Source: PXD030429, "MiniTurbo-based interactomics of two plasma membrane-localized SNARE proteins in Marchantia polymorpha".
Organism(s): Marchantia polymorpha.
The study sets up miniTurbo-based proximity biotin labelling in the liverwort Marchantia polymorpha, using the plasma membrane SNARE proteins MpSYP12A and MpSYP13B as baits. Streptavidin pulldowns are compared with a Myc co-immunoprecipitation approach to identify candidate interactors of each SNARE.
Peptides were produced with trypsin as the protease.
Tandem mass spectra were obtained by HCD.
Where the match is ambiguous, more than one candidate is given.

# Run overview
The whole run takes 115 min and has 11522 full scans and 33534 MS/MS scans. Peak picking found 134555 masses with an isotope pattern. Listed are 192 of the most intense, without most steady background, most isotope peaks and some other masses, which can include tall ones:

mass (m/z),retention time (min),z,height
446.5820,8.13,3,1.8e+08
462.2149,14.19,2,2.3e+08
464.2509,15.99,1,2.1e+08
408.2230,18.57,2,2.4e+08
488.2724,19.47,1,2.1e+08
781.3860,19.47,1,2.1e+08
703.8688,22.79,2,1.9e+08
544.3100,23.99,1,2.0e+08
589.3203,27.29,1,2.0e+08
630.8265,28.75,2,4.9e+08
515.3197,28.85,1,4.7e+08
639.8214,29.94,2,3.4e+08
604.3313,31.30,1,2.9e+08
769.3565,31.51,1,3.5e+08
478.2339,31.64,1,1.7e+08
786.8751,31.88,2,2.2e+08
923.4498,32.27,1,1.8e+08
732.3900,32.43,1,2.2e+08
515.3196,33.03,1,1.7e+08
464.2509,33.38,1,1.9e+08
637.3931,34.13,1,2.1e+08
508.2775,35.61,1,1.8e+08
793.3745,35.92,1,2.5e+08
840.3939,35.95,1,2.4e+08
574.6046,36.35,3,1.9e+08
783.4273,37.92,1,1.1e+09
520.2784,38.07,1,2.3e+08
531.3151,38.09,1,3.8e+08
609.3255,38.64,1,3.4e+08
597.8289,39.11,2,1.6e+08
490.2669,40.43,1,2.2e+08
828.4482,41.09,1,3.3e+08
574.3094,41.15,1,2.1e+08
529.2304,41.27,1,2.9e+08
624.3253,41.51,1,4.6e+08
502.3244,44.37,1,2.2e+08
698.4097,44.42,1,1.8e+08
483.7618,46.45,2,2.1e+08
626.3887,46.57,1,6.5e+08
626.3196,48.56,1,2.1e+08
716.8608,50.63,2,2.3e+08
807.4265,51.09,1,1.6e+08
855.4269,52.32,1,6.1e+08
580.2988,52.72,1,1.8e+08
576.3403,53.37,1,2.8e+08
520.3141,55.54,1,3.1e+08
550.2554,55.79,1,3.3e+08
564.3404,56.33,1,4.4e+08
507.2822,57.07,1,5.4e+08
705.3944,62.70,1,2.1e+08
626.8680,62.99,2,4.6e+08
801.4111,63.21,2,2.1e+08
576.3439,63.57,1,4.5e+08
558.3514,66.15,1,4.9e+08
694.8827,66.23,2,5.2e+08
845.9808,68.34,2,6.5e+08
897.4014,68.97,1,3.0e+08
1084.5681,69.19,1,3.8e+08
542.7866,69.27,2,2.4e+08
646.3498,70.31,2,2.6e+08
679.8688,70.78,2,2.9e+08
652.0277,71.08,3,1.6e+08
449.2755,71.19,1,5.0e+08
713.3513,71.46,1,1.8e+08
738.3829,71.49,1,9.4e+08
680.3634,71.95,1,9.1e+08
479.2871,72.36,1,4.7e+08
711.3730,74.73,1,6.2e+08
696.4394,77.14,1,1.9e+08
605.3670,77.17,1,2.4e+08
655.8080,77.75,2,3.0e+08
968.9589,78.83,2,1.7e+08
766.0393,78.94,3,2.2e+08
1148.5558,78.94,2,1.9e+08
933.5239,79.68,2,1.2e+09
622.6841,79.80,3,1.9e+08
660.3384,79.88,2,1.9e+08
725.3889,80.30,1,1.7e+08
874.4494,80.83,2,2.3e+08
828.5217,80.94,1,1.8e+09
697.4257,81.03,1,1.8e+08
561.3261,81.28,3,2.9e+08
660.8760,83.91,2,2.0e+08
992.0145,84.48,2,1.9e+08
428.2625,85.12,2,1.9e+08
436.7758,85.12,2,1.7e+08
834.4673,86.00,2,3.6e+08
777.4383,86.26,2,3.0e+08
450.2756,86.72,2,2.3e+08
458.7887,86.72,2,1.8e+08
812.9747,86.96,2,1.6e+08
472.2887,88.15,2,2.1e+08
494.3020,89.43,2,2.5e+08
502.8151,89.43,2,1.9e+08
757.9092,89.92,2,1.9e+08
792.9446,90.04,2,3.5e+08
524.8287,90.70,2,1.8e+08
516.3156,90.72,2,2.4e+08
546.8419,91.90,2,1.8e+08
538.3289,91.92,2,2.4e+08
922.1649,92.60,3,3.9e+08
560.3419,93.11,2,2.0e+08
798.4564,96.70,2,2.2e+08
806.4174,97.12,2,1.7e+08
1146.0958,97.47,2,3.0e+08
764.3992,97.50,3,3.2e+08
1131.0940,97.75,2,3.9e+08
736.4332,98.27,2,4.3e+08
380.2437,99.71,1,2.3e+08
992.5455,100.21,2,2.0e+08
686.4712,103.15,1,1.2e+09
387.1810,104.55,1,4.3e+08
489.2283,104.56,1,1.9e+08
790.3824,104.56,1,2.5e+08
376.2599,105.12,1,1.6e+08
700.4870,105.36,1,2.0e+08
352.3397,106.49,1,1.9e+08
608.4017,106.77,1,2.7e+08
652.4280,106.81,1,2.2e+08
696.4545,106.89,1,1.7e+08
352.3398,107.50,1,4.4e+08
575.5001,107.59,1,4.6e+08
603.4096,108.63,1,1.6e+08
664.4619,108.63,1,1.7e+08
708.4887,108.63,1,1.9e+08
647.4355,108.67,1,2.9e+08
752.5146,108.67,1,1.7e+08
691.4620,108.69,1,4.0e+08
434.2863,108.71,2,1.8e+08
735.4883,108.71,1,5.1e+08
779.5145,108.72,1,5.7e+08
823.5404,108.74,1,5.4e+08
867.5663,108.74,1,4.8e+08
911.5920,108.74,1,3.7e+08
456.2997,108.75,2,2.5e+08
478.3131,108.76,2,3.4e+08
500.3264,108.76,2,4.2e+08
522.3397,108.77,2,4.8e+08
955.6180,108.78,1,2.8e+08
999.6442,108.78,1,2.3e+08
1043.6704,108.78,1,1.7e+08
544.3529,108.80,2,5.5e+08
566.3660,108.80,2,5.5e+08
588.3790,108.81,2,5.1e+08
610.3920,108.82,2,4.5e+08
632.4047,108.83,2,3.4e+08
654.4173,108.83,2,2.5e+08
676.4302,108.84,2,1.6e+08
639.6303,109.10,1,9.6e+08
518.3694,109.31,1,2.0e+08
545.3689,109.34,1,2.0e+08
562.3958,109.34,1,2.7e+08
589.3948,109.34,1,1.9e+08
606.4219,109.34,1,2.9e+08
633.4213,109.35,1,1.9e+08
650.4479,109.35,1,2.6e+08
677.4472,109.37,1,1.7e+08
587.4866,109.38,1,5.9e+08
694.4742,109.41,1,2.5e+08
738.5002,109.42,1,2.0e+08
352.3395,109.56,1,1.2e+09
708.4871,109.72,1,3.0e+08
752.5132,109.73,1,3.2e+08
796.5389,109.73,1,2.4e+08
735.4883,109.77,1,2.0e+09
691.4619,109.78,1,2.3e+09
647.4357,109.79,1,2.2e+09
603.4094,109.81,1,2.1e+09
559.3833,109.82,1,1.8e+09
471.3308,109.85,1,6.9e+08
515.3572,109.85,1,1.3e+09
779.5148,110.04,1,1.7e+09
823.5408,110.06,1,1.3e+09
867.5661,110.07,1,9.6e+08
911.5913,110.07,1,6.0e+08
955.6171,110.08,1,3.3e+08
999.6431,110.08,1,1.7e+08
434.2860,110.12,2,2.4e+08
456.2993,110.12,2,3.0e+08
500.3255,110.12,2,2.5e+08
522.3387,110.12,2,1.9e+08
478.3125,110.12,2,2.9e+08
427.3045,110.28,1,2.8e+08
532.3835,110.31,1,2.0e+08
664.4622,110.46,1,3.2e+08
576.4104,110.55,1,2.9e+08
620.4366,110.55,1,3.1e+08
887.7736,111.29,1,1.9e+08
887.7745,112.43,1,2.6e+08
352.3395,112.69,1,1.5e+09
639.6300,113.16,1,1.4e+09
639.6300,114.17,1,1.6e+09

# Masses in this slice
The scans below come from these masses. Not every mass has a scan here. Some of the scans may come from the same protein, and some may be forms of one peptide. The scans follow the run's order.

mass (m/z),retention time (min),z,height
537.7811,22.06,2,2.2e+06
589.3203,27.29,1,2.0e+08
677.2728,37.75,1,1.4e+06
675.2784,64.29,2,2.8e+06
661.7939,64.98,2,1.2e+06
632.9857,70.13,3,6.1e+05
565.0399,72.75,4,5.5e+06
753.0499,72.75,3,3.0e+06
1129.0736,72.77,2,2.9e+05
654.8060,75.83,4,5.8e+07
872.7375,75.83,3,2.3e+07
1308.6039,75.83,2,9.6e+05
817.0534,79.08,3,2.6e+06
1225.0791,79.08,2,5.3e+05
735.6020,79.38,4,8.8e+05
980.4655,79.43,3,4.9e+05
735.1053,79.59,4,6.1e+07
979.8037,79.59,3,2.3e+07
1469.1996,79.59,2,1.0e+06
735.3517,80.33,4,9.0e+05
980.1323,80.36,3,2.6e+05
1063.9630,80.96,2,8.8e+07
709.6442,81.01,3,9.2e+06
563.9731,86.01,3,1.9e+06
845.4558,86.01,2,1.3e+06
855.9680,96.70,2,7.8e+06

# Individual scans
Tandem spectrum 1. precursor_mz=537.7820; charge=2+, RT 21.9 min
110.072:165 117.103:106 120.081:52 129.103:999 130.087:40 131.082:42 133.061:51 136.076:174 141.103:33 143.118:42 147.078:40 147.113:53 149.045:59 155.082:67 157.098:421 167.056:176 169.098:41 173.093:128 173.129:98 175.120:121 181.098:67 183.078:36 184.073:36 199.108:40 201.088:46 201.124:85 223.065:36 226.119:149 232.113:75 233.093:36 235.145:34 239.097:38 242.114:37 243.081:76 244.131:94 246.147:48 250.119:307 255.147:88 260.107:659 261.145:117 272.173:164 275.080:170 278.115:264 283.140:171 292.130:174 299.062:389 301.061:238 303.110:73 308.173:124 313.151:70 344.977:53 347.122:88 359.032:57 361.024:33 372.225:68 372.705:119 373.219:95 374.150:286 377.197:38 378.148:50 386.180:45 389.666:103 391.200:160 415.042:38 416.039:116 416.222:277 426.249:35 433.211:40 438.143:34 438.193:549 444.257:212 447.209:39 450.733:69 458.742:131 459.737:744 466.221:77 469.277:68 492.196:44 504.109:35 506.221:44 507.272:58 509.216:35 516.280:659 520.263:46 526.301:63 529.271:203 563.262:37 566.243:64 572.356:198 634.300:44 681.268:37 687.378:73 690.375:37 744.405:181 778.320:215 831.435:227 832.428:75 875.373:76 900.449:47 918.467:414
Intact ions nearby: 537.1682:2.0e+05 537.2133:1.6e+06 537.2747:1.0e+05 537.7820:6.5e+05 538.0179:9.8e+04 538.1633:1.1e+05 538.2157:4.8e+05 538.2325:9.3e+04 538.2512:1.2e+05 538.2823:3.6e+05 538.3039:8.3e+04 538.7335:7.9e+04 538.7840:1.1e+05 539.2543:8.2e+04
Interpreted peaks:
129.103 → a1
157.098 → b1
175.120 → y1
226.119 → b2-18
244.131 → b2
255.147 → y2-17
272.173 → y2
313.151 → b3-18
347.122 → internal-SSGD
372.705 → y7^2
373.219 → y3
416.222 → y8^2
426.249 → y4-18
444.257 → y4
459.737 → y9^2
529.271 → prec-17^2
572.356 → y5
687.378 → y6
744.405 → y7
831.435 → y8
900.449 → b9
918.467 → y9
Peptide: [Carbamyl]-ISSGDKATPR, probability 0.90

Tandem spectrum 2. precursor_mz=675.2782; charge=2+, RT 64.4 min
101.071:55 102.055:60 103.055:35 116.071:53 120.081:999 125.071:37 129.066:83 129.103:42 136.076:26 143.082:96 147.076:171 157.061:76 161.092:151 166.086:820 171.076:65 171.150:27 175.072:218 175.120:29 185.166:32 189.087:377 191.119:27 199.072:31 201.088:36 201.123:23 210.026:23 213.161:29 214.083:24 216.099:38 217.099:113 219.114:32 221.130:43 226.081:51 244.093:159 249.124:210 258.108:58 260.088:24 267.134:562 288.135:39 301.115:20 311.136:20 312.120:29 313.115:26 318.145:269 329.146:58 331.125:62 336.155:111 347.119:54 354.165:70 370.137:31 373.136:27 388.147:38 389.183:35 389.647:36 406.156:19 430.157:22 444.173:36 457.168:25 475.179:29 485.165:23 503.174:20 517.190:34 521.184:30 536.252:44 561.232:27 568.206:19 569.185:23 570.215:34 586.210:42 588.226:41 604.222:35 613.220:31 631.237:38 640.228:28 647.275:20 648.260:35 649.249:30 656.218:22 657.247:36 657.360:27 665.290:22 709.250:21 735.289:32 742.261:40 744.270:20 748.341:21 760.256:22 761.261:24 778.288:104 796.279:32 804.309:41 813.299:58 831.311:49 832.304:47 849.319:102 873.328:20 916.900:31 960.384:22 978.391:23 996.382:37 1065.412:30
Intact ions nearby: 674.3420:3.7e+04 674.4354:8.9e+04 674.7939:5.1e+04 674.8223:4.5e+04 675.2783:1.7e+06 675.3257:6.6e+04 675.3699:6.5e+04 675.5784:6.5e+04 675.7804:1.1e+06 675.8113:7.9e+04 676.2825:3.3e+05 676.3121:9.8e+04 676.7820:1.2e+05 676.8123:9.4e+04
Interpreted peaks:
101.071 → imm. Q
102.055 → imm. E
120.081 → imm. F
147.076 → a2
157.061 → b2-18
161.092 → internal-ST-28
166.086 → y1
171.076 → internal-ST-18
175.072 → b2
189.087 → internal-ST
191.119 → internal-AF-28
201.088 → internal-EA
219.114 → internal-AF
244.093 → b3-18
249.124 → y2-18
258.108 → internal-QE
260.088 → internal-SGD
267.134 → y2
301.115 → internal-GDQ
311.136 → internal-QEA-18
329.146 → internal-QEA
331.125 → b4-18
336.155 → y3-18
347.119 → internal-SSGD
354.165 → y3
373.136 → internal-DQE
388.147 → b5-18
406.156 → b5
430.157 → internal-GDQE
444.173 → internal-DQEA
503.174 → b6-18
521.184 → b6
631.237 → b7-18
649.249 → b7
761.261 → b8-17
778.288 → b8
831.311 → b9-18
832.304 → b9-17
849.319 → b9
978.391 → b10-18
996.382 → b10
1065.412 → b11-18
Peptide: SSSSGDQEAFSTF, probability 0.99

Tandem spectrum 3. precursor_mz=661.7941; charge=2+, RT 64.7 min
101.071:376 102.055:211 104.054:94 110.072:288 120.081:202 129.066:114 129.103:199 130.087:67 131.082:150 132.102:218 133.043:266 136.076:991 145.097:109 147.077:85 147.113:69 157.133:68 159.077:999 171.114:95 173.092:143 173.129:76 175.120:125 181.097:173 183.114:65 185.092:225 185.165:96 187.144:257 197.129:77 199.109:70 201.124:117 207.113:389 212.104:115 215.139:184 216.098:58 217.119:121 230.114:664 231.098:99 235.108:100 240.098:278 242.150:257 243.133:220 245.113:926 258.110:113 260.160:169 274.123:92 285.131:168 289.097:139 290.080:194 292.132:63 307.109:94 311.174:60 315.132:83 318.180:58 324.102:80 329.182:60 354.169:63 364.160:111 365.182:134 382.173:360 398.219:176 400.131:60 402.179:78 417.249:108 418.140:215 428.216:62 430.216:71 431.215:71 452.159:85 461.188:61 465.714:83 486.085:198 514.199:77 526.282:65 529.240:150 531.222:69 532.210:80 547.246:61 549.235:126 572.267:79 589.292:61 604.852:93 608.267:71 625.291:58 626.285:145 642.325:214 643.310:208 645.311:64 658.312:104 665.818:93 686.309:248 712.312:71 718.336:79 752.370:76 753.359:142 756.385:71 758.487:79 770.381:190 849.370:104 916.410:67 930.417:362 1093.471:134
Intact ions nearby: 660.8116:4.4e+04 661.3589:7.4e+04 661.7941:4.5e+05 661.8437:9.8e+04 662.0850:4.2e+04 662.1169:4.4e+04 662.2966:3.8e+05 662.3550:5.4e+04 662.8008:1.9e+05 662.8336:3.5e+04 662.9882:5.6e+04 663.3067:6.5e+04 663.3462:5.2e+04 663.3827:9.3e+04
Interpreted peaks:
101.071 → imm. Q
102.055 → imm. E
110.072 → imm. H
120.081 → imm. F
131.082 → a2
133.043 → imm. C(cam)
136.076 → imm. Y
159.077 → b2
212.104 → b3-18
230.114 → b3
245.113 → y2
292.132 → internal-GAY
364.160 → y3-18
382.173 → y3
398.219 → internal-LFH
402.179 → internal-C[Carbamidomethyl]QL
452.159 → internal-YC[Carbamidomethyl]Q
465.714 → y7^2
526.282 → internal-QLFH
529.240 → y4
547.246 → y8^2
642.325 → y5
752.370 → y6-18
753.359 → y6-17
770.381 → y6
930.417 → y7
1093.471 → y8
Peptide: TGAYC[Carbamidomethyl]QLFHPE, probability 0.99

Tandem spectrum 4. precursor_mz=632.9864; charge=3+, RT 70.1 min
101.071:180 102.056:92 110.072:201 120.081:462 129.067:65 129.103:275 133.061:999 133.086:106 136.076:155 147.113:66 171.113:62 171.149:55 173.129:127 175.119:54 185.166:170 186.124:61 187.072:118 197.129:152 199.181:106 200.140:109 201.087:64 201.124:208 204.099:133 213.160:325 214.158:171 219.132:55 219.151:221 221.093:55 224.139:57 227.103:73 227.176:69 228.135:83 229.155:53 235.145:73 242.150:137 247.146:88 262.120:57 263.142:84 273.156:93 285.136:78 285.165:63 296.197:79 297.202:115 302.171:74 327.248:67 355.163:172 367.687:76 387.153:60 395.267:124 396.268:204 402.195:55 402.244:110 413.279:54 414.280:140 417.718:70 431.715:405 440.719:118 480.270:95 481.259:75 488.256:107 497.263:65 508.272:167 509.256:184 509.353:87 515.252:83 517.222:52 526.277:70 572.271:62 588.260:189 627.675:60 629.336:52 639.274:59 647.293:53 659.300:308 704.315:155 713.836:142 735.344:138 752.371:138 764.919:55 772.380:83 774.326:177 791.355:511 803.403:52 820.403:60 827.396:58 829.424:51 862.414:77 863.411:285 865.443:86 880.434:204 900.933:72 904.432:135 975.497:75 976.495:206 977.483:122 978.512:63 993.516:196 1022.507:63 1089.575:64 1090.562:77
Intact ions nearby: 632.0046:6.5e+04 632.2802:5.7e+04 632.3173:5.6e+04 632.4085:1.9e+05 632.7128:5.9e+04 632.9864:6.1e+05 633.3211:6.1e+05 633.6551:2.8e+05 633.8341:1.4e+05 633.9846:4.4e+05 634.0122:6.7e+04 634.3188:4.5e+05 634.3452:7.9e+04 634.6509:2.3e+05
Interpreted peaks:
101.071 → a1
102.056 → imm. E
110.072 → imm. H
120.081 → imm. F
133.061 → y1
173.129 → internal-IS-28
186.124 → internal-GK
187.072 → y2-17
199.181 → internal-LI-28
201.124 → internal-IS
204.099 → y2
214.158 → a2
224.139 → b2-18
227.103 → internal-PE
227.176 → internal-LI
242.150 → b2
273.156 → internal-SGK
285.136 → internal-FH
355.163 → internal-PEQ
367.687 → b6-18^2
387.153 → internal-EDAA
402.195 → internal-SGKE
431.715 → b7-18^2
440.719 → b7^2
488.256 → b8-18^2
497.263 → b8^2
508.272 → b4-18
509.256 → y10^2
526.277 → b4
647.293 → y6
704.315 → y7
735.344 → b6-17
752.371 → b6
774.326 → y8-17
791.355 → y8
803.403 → b14-17^2
862.414 → b7-18
863.411 → b7-17
880.434 → b7
904.432 → y9
975.497 → b8-18
976.495 → b8-17
993.516 → b8
1089.575 → b9-17
Peptide: QLFHPEQLISGKEDAAN, probability 0.99

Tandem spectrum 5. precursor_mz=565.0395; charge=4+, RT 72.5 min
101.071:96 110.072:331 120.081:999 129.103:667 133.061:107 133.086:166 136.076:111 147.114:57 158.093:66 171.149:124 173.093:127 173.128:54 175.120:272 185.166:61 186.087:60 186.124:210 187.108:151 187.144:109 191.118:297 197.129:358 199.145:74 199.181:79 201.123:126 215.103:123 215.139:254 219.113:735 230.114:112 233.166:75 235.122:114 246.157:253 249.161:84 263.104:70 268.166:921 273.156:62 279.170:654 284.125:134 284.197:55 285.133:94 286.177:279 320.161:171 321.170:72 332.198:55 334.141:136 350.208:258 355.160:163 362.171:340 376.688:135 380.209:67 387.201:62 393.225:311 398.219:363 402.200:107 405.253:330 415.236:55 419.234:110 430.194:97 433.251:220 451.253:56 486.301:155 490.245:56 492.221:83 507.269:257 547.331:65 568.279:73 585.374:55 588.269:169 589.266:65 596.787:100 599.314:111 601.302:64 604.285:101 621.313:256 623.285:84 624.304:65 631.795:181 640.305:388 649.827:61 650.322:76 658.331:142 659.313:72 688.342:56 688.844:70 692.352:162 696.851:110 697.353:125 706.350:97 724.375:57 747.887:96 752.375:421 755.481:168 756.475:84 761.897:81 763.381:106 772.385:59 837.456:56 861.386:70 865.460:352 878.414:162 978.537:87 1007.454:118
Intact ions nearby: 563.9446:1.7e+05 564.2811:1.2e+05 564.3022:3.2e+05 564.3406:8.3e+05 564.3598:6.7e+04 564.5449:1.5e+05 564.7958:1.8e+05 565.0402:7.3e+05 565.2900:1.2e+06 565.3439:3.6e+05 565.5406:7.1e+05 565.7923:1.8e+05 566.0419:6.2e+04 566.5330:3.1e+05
Interpreted peaks:
101.071 → imm. Q
110.072 → imm. H
120.081 → imm. F
158.093 → y1-17
175.120 → y1
233.166 → a2
246.157 → y2
273.156 → internal-SGK
355.160 → internal-PEQ
376.688 → b6^2
380.209 → b3-18
393.225 → y3
398.219 → b3
402.200 → internal-SGKE
430.194 → internal-GKED
490.245 → y4-17
492.221 → internal-HPEQ
507.269 → y4
568.279 → y10^2
588.269 → y11-17^2
596.787 → y11^2
604.285 → y5-17
621.313 → y5
631.795 → y12-17^2
640.305 → y12^2
688.342 → y13-17^2
688.844 → y13-17^2 iso1
692.352 → y6
696.851 → y13^2
697.353 → y13^2 iso1
724.375 → a6
747.887 → b13^2
752.375 → b6
763.381 → y7
861.386 → y8-17
865.460 → b7
878.414 → y8
978.537 → b8
1007.454 → y9
Peptide: LFHPEQLISGKEDAANNFAR, probability 0.99

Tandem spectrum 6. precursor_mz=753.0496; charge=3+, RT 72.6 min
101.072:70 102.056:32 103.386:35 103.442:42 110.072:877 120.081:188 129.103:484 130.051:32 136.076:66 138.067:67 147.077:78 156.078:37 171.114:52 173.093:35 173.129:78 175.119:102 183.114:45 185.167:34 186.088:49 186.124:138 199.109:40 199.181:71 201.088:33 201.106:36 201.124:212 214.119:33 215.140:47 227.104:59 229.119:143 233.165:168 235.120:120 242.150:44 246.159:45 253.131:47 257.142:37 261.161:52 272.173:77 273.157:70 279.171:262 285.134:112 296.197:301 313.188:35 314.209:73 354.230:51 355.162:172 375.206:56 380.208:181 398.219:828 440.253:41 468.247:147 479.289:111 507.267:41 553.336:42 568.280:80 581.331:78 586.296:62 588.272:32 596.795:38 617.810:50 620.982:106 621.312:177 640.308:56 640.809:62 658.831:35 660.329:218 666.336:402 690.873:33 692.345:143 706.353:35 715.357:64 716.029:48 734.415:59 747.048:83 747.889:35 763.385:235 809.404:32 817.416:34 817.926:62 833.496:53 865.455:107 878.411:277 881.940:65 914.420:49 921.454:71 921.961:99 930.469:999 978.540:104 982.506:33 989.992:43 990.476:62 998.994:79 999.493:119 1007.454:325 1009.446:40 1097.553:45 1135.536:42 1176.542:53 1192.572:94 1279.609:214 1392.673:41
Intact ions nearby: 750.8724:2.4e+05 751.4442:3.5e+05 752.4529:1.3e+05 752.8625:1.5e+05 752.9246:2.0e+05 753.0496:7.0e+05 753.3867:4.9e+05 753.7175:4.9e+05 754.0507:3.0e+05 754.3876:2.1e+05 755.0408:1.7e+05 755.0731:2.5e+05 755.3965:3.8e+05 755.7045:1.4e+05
Same neutral mass as scan 5, at another charge and at about the same time. The peaks in common include scan 5's y5, y6, y7, y8, y9, y10^2, y11^2 and y12^2.
Interpreted peaks:
101.072 → imm. Q
102.056 → imm. E
110.072 → imm. H
120.081 → imm. F
173.129 → internal-IS-28
175.119 → y1
183.114 → internal-IS-18
186.088 → internal-AN
186.124 → internal-GK
199.109 → internal-PE-28
201.124 → internal-IS
227.104 → internal-PE
233.165 → a2
235.120 → internal-HP
242.150 → internal-QL
246.159 → y2
257.142 → internal-FH-28
261.161 → b2
273.157 → internal-SGK
285.134 → internal-FH
296.197 → internal-LIS-18
314.209 → internal-LIS
355.162 → internal-PEQ
380.208 → b3-18
398.219 → b3
468.247 → internal-PEQL
507.267 → y4
568.280 → y10^2
581.331 → internal-PEQLI
588.272 → y11-17^2
596.795 → y11^2
621.312 → y5
640.308 → y12^2
640.809 → y12^2 iso1
666.336 → y18^3
692.345 → y6
715.357 → y19^3
747.048 → prec-18^3
747.889 → b13^2
763.385 → y7
817.416 → y15^2
865.455 → b7
878.411 → y8
881.940 → y16^2
921.454 → y17-18^2
921.961 → y17-17^2
930.469 → y17^2
978.540 → b8
989.992 → y18-18^2
990.476 → y18-17^2
998.994 → y18^2
999.493 → y18^2 iso1
1007.454 → y9
1135.536 → y10
1192.572 → y11
1279.609 → y12
1392.673 → y13
Peptide: LFHPEQLISGKEDAANNFAR, probability 0.99

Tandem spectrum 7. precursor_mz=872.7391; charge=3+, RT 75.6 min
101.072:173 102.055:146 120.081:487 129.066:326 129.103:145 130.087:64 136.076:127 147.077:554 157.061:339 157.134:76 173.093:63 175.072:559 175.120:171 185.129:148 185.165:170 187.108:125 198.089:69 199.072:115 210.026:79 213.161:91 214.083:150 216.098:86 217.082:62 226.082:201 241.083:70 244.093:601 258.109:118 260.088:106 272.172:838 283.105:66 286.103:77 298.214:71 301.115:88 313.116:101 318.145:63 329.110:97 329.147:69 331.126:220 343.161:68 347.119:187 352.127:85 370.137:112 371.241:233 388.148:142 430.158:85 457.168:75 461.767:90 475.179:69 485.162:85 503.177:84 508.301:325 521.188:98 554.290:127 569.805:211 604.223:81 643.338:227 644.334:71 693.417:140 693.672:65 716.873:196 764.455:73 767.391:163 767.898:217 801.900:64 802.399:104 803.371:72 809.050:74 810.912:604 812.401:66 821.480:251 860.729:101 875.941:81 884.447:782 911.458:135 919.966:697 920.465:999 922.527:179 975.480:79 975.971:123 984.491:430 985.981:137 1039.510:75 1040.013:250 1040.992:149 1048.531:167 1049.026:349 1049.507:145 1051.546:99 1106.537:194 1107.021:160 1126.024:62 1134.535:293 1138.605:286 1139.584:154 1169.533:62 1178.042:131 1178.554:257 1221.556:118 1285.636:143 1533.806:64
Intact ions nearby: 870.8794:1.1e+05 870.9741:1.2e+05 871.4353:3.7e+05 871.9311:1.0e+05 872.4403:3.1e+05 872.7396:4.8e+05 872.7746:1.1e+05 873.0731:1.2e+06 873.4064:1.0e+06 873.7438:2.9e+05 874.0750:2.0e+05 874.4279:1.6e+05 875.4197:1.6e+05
Interpreted peaks:
101.072 → imm. Q
102.055 → imm. E
120.081 → imm. F
129.066 → internal-GA
147.077 → a2
157.061 → b2-18
175.072 → b2
175.120 → y1
199.072 → internal-SE-18
217.082 → internal-SE
244.093 → b3-18
258.109 → internal-QE
260.088 → internal-SGD
272.172 → y2
301.115 → internal-GDQ
329.147 → internal-QEA
331.126 → b4-18
347.119 → internal-SSGD
371.241 → y3
388.148 → b5-18
430.158 → internal-GDQE
461.767 → y9^2
503.177 → b6-18
508.301 → y4
521.188 → b6
569.805 → y11^2
643.338 → y12^2
693.417 → y6
716.873 → y13^2
764.455 → y7
767.391 → y14^2
767.898 → y14^2 iso1
801.900 → y15-18^2
802.399 → y15-17^2
810.912 → y15^2
821.480 → y8
875.941 → y16-17^2
884.447 → y16^2
911.458 → y17-17^2
919.966 → y17^2
920.465 → y17^2 iso1
922.527 → y9
975.480 → y18-18^2
975.971 → y18-17^2
984.491 → y18^2
1039.510 → y19-18^2
1040.013 → y19-17^2
1126.024 → y21-17^2
1134.535 → y21^2
1138.605 → y11
1169.533 → y22-17^2
1221.556 → b24^2
Peptide: SSSSGDQEAFSTFFSETGAGKHVPR, probability 0.99

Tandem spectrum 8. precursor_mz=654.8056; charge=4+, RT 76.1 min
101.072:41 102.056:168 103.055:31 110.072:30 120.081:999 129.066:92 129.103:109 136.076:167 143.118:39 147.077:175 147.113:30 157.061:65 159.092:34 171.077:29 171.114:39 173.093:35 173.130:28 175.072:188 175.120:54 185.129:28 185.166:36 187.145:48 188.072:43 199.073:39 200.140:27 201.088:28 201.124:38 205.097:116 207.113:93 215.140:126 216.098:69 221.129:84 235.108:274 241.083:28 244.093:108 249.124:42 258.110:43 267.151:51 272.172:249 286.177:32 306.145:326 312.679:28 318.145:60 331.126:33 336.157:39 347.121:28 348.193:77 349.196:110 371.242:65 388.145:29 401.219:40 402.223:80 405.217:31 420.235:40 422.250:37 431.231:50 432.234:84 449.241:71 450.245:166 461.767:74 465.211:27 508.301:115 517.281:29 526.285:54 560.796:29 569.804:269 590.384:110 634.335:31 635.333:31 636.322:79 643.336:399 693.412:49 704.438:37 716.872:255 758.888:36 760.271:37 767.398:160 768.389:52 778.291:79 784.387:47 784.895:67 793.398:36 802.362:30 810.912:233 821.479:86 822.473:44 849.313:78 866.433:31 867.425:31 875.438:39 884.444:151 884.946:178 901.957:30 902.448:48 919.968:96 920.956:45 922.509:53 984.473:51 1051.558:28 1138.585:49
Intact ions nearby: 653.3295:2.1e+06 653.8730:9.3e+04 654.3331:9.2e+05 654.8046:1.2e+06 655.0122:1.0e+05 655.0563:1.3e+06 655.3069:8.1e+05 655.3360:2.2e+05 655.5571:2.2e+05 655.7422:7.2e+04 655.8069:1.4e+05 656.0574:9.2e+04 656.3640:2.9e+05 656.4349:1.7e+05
Same neutral mass as scan 7, in a different charge state and at about the same time. Recurring here: scan 7's y11^2, y12^2, y13^2, y14^2, y15^2, y16^2, y17^2 and y18^2.
Interpreted peaks:
101.072 → imm. Q
102.056 → imm. E
110.072 → imm. H
120.081 → imm. F
129.066 → internal-GA
147.077 → a2
157.061 → b2-18
173.093 → internal-EA-28
175.072 → b2
175.120 → y1
201.088 → internal-EA
207.113 → internal-FS-28
221.129 → internal-TF-28
235.108 → internal-FS
244.093 → b3-18
249.124 → internal-TF
258.110 → internal-QE
272.172 → y2
306.145 → internal-AFS
318.145 → internal-FST-18
331.126 → b4-18
336.157 → internal-FST
347.121 → internal-SSGD
371.242 → y3
388.145 → b5-18
422.250 → internal-GKHV
461.767 → y9^2
508.301 → y4
517.281 → y10-18^2
526.285 → y10^2
560.796 → y11-18^2
569.804 → y11^2
634.335 → y12-18^2
643.336 → y12^2
693.412 → y6
716.872 → y13^2
758.888 → y14-17^2
760.271 → b8-18
767.398 → y14^2
778.291 → b8
810.912 → y15^2
821.479 → y8
849.313 → b9
875.438 → y16-18^2
884.444 → y16^2
884.946 → y16^2 iso1
919.968 → y17^2
922.509 → y9
984.473 → y18^2
1051.558 → y10
1138.585 → y11
Peptide: SSSSGDQEAFSTFFSETGAGKHVPR, probability 0.99

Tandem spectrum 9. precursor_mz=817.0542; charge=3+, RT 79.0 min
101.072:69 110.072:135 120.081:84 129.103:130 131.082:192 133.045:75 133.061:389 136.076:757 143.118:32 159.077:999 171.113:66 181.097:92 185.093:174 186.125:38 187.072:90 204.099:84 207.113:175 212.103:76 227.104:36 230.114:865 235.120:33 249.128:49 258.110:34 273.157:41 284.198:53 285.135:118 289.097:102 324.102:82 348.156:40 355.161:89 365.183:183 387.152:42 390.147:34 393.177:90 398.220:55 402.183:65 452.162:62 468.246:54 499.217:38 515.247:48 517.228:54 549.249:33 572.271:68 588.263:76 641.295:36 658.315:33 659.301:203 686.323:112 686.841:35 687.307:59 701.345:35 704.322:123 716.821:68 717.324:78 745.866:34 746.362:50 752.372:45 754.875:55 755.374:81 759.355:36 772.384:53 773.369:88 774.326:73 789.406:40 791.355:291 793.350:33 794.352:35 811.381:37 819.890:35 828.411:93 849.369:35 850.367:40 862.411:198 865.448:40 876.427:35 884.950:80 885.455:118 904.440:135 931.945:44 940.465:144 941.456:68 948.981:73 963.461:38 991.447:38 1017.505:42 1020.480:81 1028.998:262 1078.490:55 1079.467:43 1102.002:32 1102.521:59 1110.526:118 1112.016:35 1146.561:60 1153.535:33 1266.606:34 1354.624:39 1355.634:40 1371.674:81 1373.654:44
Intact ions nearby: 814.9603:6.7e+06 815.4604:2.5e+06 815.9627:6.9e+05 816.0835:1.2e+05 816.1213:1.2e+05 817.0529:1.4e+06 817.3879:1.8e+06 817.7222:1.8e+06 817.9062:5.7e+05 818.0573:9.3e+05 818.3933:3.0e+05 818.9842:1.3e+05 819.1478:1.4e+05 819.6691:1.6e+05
Relative to scan 4, the neutral mass is about 552.20 Da heavier. The peaks in common include that scan's y1, y2, y7, y8 and y9. Shifted by that mass, divided by the ion's charge: that scan's b2 to 794.352 (b7 here), b4 to 1078.490 (b9 here), b7^2 to 716.821 (b12^2 here), b8^2 to 773.369 (b13^2 here).
Interpreted peaks:
101.072 → imm. Q
110.072 → imm. H
120.081 → imm. F
131.082 → a2
133.045 → imm. C(cam)
133.061 → y1
136.076 → imm. Y
159.077 → b2
186.125 → internal-GK
187.072 → y2-17
204.099 → y2
212.103 → b3-18
227.104 → internal-PE
230.114 → b3
235.120 → internal-HP
258.110 → y3-17
273.157 → internal-SGK
285.135 → internal-FH
289.097 → internal-C[Carbamidomethyl]Q
324.102 → internal-YC[Carbamidomethyl]
355.161 → internal-PEQ
365.183 → a4
387.152 → internal-EDAA
393.177 → b4
398.220 → internal-LFH
402.183 → internal-C[Carbamidomethyl]QL
452.162 → internal-YC[Carbamidomethyl]Q
468.246 → internal-PEQL
549.249 → internal-C[Carbamidomethyl]QLF
588.263 → b10^2
704.322 → y7
716.821 → b12^2
717.324 → b12^2 iso1
745.866 → y14-18^2
746.362 → y14-17^2
754.875 → y14^2
755.374 → y14^2 iso1
773.369 → b13^2
774.326 → y8-17
791.355 → y8
794.352 → b7
811.381 → prec-17^3
819.890 → y15-17^2
828.411 → y15^2
876.427 → y16-17^2
884.950 → y16^2
885.455 → y16^2 iso1
904.440 → y9
940.465 → y17-17^2
948.981 → y17^2
1020.480 → y18-17^2
1028.998 → y18^2
1078.490 → b9
1102.002 → y19-17^2
1110.526 → y19^2
1371.674 → y13
Peptide: TGAYC[Carbamidomethyl]QLFHPEQLISGKEDAAN, probability 0.99

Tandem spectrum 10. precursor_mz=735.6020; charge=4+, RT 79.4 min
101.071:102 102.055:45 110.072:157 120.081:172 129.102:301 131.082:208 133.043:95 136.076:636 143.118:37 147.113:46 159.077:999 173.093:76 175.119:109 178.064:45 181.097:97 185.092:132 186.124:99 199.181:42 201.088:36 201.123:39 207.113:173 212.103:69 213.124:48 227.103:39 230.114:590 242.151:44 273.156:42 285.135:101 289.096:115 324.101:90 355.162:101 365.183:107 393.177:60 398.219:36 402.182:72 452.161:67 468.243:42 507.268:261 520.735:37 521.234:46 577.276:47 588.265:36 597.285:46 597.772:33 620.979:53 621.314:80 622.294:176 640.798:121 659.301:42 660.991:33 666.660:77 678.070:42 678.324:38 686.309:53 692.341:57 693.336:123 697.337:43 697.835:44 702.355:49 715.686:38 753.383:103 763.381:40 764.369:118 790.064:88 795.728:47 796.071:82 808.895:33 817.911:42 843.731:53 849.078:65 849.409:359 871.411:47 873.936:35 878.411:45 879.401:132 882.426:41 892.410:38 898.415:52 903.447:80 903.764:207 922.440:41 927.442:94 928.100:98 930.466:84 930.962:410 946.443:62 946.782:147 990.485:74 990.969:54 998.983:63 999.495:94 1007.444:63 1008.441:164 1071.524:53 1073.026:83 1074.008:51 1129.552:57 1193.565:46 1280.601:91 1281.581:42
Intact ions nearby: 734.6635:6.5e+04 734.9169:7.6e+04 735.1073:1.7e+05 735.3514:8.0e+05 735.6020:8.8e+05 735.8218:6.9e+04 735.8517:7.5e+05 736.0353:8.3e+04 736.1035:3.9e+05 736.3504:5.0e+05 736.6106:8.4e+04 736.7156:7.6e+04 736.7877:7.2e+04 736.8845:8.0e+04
Interpreted peaks:
101.071 → imm. Q
102.055 → imm. E
110.072 → imm. H
120.081 → imm. F
131.082 → a2
133.043 → imm. C(cam)
136.076 → imm. Y
159.077 → b2
175.119 → y1
186.124 → internal-GK
201.123 → internal-IS
212.103 → b3-18
227.103 → internal-PE
230.114 → b3
242.151 → internal-QL
273.156 → internal-SGK
285.135 → internal-FH
289.096 → internal-C[Carbamidomethyl]Q
324.101 → internal-YC[Carbamidomethyl]
355.162 → internal-PEQ
365.183 → a4
393.177 → b4
398.219 → internal-LFH
402.182 → internal-C[Carbamidomethyl]QL
452.161 → internal-YC[Carbamidomethyl]Q
468.243 → internal-PEQL
507.268 → y4
588.265 → b10^2
597.285 → y11^2
620.979 → y17^3
621.314 → y17^3 iso1
622.294 → y5
640.798 → y12^2
666.660 → y18^3
678.070 → y23^4
678.324 → y23^4 iso1
693.336 → y6
697.337 → y13^2
697.835 → y13^2 iso1
715.686 → y19^3
753.383 → y20^3
764.369 → y7
796.071 → y21^3
808.895 → y15-18^2
817.911 → y15^2
849.409 → y22^3
879.401 → y8
882.426 → y16^2
898.415 → b24^3
903.764 → y23^3
922.440 → y17-17^2
927.442 → y24^3
930.962 → y17^2
946.443 → y25^3
946.782 → y25^3 iso1
990.485 → y18-18^2
990.969 → y18-17^2
999.495 → y18^2
1008.441 → y9
1073.026 → y19^2
1129.552 → y20^2
1193.565 → y11
1280.601 → y12
Peptide: TGAYC[Carbamidomethyl]QLFHPEQLISGKEDAAN[Deamidated]NFAR picked at isotope +1, probability 0.90

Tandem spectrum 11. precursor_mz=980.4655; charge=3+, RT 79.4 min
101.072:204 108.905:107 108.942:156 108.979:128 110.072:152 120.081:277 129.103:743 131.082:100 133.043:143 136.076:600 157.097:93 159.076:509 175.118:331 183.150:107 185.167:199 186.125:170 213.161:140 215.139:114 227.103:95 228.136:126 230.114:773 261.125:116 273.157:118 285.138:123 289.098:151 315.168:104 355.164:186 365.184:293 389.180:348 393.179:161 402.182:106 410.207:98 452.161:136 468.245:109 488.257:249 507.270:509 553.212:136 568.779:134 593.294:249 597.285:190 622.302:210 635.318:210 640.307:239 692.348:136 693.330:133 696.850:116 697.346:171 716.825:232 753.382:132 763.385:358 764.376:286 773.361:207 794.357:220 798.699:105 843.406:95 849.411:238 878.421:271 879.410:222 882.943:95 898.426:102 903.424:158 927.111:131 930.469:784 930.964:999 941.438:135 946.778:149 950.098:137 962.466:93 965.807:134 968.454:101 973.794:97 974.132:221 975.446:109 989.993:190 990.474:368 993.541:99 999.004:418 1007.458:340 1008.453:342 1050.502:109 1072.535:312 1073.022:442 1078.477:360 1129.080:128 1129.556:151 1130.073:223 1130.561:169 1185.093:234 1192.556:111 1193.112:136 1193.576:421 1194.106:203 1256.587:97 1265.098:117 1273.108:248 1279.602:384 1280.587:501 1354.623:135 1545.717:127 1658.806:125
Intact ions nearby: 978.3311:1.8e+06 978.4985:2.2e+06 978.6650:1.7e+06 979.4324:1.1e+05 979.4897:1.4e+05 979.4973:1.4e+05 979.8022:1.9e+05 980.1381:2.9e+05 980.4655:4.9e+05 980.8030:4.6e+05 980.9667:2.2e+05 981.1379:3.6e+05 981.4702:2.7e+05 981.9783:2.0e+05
Interpreted peaks:
101.072 → imm. Q
110.072 → imm. H
120.081 → imm. F
131.082 → a2
133.043 → imm. C(cam)
136.076 → imm. Y
159.076 → b2
175.118 → y1
186.125 → internal-GK
227.103 → internal-PE
230.114 → b3
273.157 → internal-SGK
285.138 → internal-FH
289.098 → internal-C[Carbamidomethyl]Q
315.168 → internal-GKE
355.164 → internal-PEQ
365.184 → a4
393.179 → b4
402.182 → internal-C[Carbamidomethyl]QL
452.161 → internal-YC[Carbamidomethyl]Q
468.245 → internal-PEQL
507.270 → y4
553.212 → b5
640.307 → y12^2
692.348 → y6
696.850 → y13^2
697.346 → y13^2 iso1
716.825 → b12^2
753.382 → y14^2
763.385 → y7
773.361 → b13^2
794.357 → b7
878.421 → y8
927.111 → y24^3
930.469 → y17^2
930.964 → y17^2 iso1
973.794 → prec-18^3
974.132 → prec-17^3
989.993 → y18-18^2
990.474 → y18-17^2
999.004 → y18^2
1007.458 → y9
1008.453 → y9 iso1
1072.535 → y19^2
1078.477 → b9
1129.080 → y20^2
1192.556 → y11
1193.112 → y21^2
1273.108 → b23^2
1279.602 → y12
1354.623 → y23^2
1545.717 → b13
1658.806 → b14
Peptide: TGAYC[Carbamidomethyl]QLFHPEQLISGKEDAANNFAR picked at isotope +2, probability 0.90

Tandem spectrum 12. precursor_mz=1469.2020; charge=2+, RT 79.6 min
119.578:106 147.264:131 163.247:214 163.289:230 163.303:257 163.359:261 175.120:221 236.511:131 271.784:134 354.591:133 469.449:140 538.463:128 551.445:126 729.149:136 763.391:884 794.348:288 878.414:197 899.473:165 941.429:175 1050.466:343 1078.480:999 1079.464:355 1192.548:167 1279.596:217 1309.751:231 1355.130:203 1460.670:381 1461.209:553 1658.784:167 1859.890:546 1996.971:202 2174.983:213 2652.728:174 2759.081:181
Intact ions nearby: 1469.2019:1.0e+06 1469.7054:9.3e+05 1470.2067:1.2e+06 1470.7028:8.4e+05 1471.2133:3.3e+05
Relative to scan 9, this peptide measures about 488.25 Da heavier. The peaks in common include that scan's b7 and b9. Moved by the same mass: scan 9's y7 to 1192.548 (y11 here), y8 to 1279.596 (y12 here), y13 to 1859.890 (y17 here).
Interpreted peaks:
175.120 → y1
763.391 → y7
794.348 → b7
878.414 → y8
941.429 → b8
1078.480 → b9
1192.548 → y11
1279.596 → y12
1460.670 → prec-17^2
1658.784 → b14
1859.890 → y17
1996.971 → y18
2174.983 → b19
Peptide: TGAYC[Carbamidomethyl]QLFHPEQLISGKEDAANNFAR, probability 0.90

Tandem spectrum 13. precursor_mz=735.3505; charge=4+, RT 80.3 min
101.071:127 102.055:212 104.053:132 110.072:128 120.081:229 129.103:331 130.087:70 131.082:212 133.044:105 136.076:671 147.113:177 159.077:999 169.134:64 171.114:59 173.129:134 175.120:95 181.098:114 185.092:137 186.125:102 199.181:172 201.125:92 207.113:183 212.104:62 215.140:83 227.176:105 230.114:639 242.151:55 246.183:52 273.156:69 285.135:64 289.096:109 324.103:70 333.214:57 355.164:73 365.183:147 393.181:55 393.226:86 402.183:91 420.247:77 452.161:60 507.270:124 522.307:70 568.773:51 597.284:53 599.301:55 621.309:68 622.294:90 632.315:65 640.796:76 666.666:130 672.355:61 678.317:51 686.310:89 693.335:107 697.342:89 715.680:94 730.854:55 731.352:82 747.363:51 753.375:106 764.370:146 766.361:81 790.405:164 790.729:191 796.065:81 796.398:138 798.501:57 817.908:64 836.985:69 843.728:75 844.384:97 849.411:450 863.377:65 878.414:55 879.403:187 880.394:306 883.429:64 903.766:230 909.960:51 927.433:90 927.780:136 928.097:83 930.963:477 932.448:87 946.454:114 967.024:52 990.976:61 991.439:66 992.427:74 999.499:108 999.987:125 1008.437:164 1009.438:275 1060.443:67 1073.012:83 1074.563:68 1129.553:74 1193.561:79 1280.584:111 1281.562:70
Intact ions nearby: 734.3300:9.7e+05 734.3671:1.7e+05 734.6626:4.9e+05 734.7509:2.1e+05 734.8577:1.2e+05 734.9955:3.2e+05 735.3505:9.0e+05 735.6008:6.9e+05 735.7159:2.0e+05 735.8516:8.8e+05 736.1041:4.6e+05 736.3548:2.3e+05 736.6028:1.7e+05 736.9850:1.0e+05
Against scan 12, this peptide measures about 0.98 Da heavier. Recurring here: scan 12's y1. Shifted by that mass: that scan's y7 to 764.370, y8 to 879.403, y12 to 1280.584.
Interpreted peaks:
101.071 → imm. Q
102.055 → imm. E
110.072 → imm. H
120.081 → imm. F
131.082 → a2
133.044 → imm. C(cam)
136.076 → imm. Y
159.077 → b2
173.129 → internal-IS-28
175.120 → y1
186.125 → internal-GK
199.181 → internal-LI-28
201.125 → internal-IS
212.104 → b3-18
227.176 → internal-LI
230.114 → b3
242.151 → internal-QL
273.156 → internal-SGK
285.135 → internal-FH
289.096 → internal-C[Carbamidomethyl]Q
324.103 → internal-YC[Carbamidomethyl]
355.164 → internal-PEQ
365.183 → a4
393.181 → b4
393.226 → y3
402.183 → internal-C[Carbamidomethyl]QL
452.161 → internal-YC[Carbamidomethyl]Q
507.270 → y4
568.773 → y10^2
597.284 → y11^2
622.294 → y5
640.796 → y12^2
666.666 → y18^3
693.335 → y6
697.342 → y13^2
715.680 → y19^3
730.854 → prec-18^4
753.375 → y20^3
764.370 → y7
796.065 → y21^3
796.398 → y21^3 iso1
817.908 → y15^2
849.411 → y22^3
879.403 → y8
903.766 → y23^3
927.433 → y24^3
930.963 → y17^2
946.454 → y25^3
990.976 → y18-17^2
999.499 → y18^2
1008.437 → y9
1073.012 → y19^2
1129.553 → y20^2
1193.561 → y11
1280.584 → y12
Peptide: TGAYC[Carbamidomethyl]QLFHPEQLISGKEDAAN[Deamidated]NFAR, probability 0.95

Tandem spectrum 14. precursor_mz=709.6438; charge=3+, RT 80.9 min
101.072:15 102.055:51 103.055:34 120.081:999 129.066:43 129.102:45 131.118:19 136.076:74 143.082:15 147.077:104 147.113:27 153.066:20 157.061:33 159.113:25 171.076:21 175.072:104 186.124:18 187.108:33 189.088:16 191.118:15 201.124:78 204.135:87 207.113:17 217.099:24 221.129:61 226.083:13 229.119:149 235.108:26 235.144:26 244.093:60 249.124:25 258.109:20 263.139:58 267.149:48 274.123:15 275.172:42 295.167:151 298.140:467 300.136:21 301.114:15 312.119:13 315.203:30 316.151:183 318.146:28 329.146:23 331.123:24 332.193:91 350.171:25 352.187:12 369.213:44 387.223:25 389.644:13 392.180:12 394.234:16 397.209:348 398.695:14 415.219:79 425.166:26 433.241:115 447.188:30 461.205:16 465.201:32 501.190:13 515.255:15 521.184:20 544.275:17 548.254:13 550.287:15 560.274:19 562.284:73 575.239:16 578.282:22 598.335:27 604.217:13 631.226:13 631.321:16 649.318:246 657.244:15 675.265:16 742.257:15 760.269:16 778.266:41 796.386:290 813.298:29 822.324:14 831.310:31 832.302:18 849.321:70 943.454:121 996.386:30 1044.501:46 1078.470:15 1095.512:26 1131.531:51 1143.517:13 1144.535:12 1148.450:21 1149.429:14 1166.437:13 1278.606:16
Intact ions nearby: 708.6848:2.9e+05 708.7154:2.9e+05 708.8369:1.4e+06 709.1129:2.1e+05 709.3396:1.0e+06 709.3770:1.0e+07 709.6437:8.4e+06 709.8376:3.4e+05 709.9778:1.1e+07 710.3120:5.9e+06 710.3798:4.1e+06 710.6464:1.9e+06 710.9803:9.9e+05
Against scan 8, the neutral mass is about 489.28 Da lighter. Shared peaks include that scan's b2 and b9. Shifted by that mass, divided by the ion's charge: that scan's y6 to 204.135 (y2 here), y8 to 332.193 (y4 here), y10 to 562.284 (y6 here), y12^2 to 398.695 (y8^2 here).
Interpreted peaks:
101.072 → imm. Q
102.055 → imm. E
120.081 → imm. F
129.066 → internal-GA
129.102 → y1-18
147.077 → a2
147.113 → y1
157.061 → b2-18
171.076 → internal-ST-18
175.072 → b2
186.124 → y2-18
187.108 → y2-17
189.088 → internal-ST
204.135 → y2
207.113 → internal-FS-28
217.099 → internal-FS-18
221.129 → internal-TF-28
235.108 → internal-FS
244.093 → b3-18
249.124 → internal-TF
258.109 → internal-QE
275.172 → y3
301.114 → internal-GDQ
329.146 → internal-QEA
331.123 → b4-18
332.193 → y4
398.695 → y8^2
433.241 → y5
465.201 → internal-FSET
521.184 → b6
544.275 → y6-18
562.284 → y6
631.226 → b7-18
649.318 → y7
760.269 → b8-18
796.386 → y8
831.310 → b9-18
832.302 → b9-17
849.321 → b9
943.454 → y9
996.386 → b10
1044.501 → y10
1131.531 → y11
1278.606 → y12
Peptide: SSSSGDQEAFSTFFSETGAGK, probability 0.99

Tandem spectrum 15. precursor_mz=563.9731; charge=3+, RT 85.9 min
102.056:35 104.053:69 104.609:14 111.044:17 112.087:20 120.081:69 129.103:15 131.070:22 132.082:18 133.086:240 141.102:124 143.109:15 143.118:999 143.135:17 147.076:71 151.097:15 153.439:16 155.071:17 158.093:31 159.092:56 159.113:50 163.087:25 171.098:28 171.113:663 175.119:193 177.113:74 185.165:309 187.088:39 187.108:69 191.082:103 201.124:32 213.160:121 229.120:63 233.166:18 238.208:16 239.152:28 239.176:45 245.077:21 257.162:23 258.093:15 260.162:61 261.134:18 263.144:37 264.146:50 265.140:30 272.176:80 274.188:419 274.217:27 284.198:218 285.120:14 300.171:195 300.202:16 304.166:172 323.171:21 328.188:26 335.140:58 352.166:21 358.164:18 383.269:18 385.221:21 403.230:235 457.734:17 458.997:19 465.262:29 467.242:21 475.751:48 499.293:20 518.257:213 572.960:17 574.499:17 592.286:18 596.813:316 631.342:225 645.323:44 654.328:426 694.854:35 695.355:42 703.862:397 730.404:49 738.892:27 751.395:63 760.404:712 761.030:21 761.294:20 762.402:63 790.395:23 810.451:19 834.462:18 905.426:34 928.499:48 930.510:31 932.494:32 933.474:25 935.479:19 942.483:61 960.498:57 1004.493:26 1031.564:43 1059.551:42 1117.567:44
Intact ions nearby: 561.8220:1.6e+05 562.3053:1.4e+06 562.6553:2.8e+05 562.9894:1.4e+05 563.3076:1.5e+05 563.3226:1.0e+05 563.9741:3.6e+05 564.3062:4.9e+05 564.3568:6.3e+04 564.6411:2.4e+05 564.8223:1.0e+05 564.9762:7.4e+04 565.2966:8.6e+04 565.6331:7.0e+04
Interpreted peaks:
102.056 → imm. E
112.087 → imm. R-17
143.118 → a2
158.093 → y1-17
171.113 → b2
175.119 → y1
185.165 → internal-VL-28
201.124 → internal-TV
213.160 → internal-VL
229.120 → internal-DL
245.077 → internal-DE
257.162 → y2-17
274.188 → y2
284.198 → b3
328.188 → internal-LVD
358.164 → internal-IDE
383.269 → b4
385.221 → y3-18
403.230 → y3
518.257 → y4
596.813 → y10^2
631.342 → y5
645.323 → y11-18^2
654.328 → y11^2
694.854 → y12-18^2
695.355 → y12-18^2 iso1
703.862 → y12^2
730.404 → y6
751.395 → y13-18^2
760.404 → y13^2
762.402 → b7
942.483 → b9-18
960.498 → b9
Peptide: AVLVDLEPTVIDEVR, carrying a sodium ion in place of a proton (+21.982 Da) at an undetermined site, probability 0.90

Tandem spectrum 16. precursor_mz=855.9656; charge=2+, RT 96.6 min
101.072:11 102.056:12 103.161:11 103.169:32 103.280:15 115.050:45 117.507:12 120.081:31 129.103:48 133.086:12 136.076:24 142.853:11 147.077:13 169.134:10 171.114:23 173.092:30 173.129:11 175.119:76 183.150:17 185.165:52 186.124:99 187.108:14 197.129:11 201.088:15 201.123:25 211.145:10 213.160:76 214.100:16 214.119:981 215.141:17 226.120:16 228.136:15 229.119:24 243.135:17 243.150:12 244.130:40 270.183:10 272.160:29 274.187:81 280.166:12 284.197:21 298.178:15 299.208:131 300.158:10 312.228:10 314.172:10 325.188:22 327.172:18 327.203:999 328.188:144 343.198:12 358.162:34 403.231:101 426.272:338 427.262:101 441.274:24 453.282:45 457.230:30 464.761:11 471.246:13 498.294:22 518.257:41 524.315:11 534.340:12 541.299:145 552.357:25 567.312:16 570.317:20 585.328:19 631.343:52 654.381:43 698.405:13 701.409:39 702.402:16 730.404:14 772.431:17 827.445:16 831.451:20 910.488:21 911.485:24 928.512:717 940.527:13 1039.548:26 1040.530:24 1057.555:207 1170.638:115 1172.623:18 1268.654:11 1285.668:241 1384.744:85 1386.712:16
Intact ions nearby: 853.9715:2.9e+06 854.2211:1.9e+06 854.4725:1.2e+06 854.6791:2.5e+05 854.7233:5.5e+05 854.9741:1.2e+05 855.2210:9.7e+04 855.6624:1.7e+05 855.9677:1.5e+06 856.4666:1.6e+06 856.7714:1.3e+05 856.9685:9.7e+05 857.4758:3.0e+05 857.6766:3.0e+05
Compared with scan 15, this peptide measures about 21.02 Da heavier. Recurring here: scan 15's y1, y2, y3, y4, y5 and y6.
Interpreted peaks:
102.056 → imm. E
115.050 → b1
173.129 → internal-TV-28
175.119 → y1
185.165 → internal-VL-28
186.124 → a2
201.123 → internal-TV
213.160 → internal-VL
214.119 → b2
215.141 → internal-LE-28
229.119 → internal-DL
243.135 → internal-LE
274.187 → y2
280.166 → internal-PTV-18
298.178 → internal-PTV
299.208 → a3
312.228 → internal-VLV
327.203 → b3
328.188 → internal-LVD
358.162 → internal-DLE
403.231 → y3
426.272 → b4
441.274 → internal-LVDL
457.230 → internal-VDLE
464.761 → y8^2
518.257 → y4
541.299 → b5
631.343 → y5
654.381 → b6
730.404 → y6
831.451 → y7
911.485 → y8-17
928.512 → y8
1039.548 → y9-18
1040.530 → y9-17
1057.555 → y9
1170.638 → y10
1285.668 → y11
1384.744 → y12
Peptide: [Carbamyl]-AVLVDLEPTVIDEVR, probability 0.90

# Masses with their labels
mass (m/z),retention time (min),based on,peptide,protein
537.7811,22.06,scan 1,[Carbamyl]-ISSGDKATPR,Tubulin alpha chain (A0A2R6WJR0)
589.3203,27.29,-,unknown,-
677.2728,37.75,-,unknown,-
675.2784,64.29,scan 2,SSSSGDQEAFSTF,Tubulin alpha chain (A0A2R6WJR0)
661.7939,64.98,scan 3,TGAYC[Carbamidomethyl]QLFHPE,Tubulin alpha chain (A0A2R6WJR0)
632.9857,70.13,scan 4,QLFHPEQLISGKEDAAN,Tubulin alpha chain (A0A2R6WJR0)
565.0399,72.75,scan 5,LFHPEQLISGKEDAANNFAR,Tubulin alpha chain (A0A2R6WJR0)
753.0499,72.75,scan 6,LFHPEQLISGKEDAANNFAR,Tubulin alpha chain (A0A2R6WJR0)
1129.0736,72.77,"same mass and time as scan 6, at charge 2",LFHPEQLISGKEDAANNFAR,Tubulin alpha chain (A0A2R6WJR0)
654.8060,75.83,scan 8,SSSSGDQEAFSTFFSETGAGKHVPR,Tubulin alpha chain (A0A2R6WJR0)
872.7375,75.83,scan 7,SSSSGDQEAFSTFFSETGAGKHVPR,Tubulin alpha chain (A0A2R6WJR0)
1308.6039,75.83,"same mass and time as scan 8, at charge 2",SSSSGDQEAFSTFFSETGAGKHVPR,Tubulin alpha chain (A0A2R6WJR0)
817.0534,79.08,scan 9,TGAYC[Carbamidomethyl]QLFHPEQLISGKEDAAN,Tubulin alpha chain (A0A2R6WJR0)
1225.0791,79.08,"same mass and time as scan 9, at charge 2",TGAYC[Carbamidomethyl]QLFHPEQLISGKEDAAN,Tubulin alpha chain (A0A2R6WJR0)
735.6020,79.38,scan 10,TGAYC[Carbamidomethyl]QLFHPEQLISGKEDAAN[Deamidated]NFAR picked at isotope +1,Tubulin alpha chain (A0A2R6WJR0)
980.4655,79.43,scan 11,TGAYC[Carbamidomethyl]QLFHPEQLISGKEDAANNFAR picked at isotope +2,Tubulin alpha chain (A0A2R6WJR0)
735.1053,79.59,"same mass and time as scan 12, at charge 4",TGAYC[Carbamidomethyl]QLFHPEQLISGKEDAANNFAR,Tubulin alpha chain (A0A2R6WJR0)
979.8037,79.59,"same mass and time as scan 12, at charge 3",TGAYC[Carbamidomethyl]QLFHPEQLISGKEDAANNFAR,Tubulin alpha chain (A0A2R6WJR0)
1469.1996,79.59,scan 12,TGAYC[Carbamidomethyl]QLFHPEQLISGKEDAANNFAR,Tubulin alpha chain (A0A2R6WJR0)
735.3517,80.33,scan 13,TGAYC[Carbamidomethyl]QLFHPEQLISGKEDAAN[Deamidated]NFAR,Tubulin alpha chain (A0A2R6WJR0)
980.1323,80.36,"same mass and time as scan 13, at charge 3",TGAYC[Carbamidomethyl]QLFHPEQLISGKEDAAN[Deamidated]NFAR,Tubulin alpha chain (A0A2R6WJR0)
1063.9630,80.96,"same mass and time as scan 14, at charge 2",SSSSGDQEAFSTFFSETGAGK,Tubulin alpha chain (A0A2R6WJR0)
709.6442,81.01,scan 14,SSSSGDQEAFSTFFSETGAGK,Tubulin alpha chain (A0A2R6WJR0)
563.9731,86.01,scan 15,AVLVDLEPTVIDEVR + a sodium ion in place of a proton (+21.982 Da) (site open),Tubulin alpha chain (A0A2R6WJR0)
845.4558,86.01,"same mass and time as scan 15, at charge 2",AVLVDLEPTVIDEVR + a sodium ion in place of a proton (+21.982 Da) (site open),Tubulin alpha chain (A0A2R6WJR0)
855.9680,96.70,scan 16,[Carbamyl]-AVLVDLEPTVIDEVR,Tubulin alpha chain (A0A2R6WJR0)

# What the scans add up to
- Scans 1, 2, 3, 4, 5, 6, 7, 8, 9, 10, 11, 12, 13, 14, 15 and 16: 10 peptides of Tubulin alpha chain (MARPO_0083s0058, A0A2R6WJR0). These scans cover residues 36-111 of its 455 residues.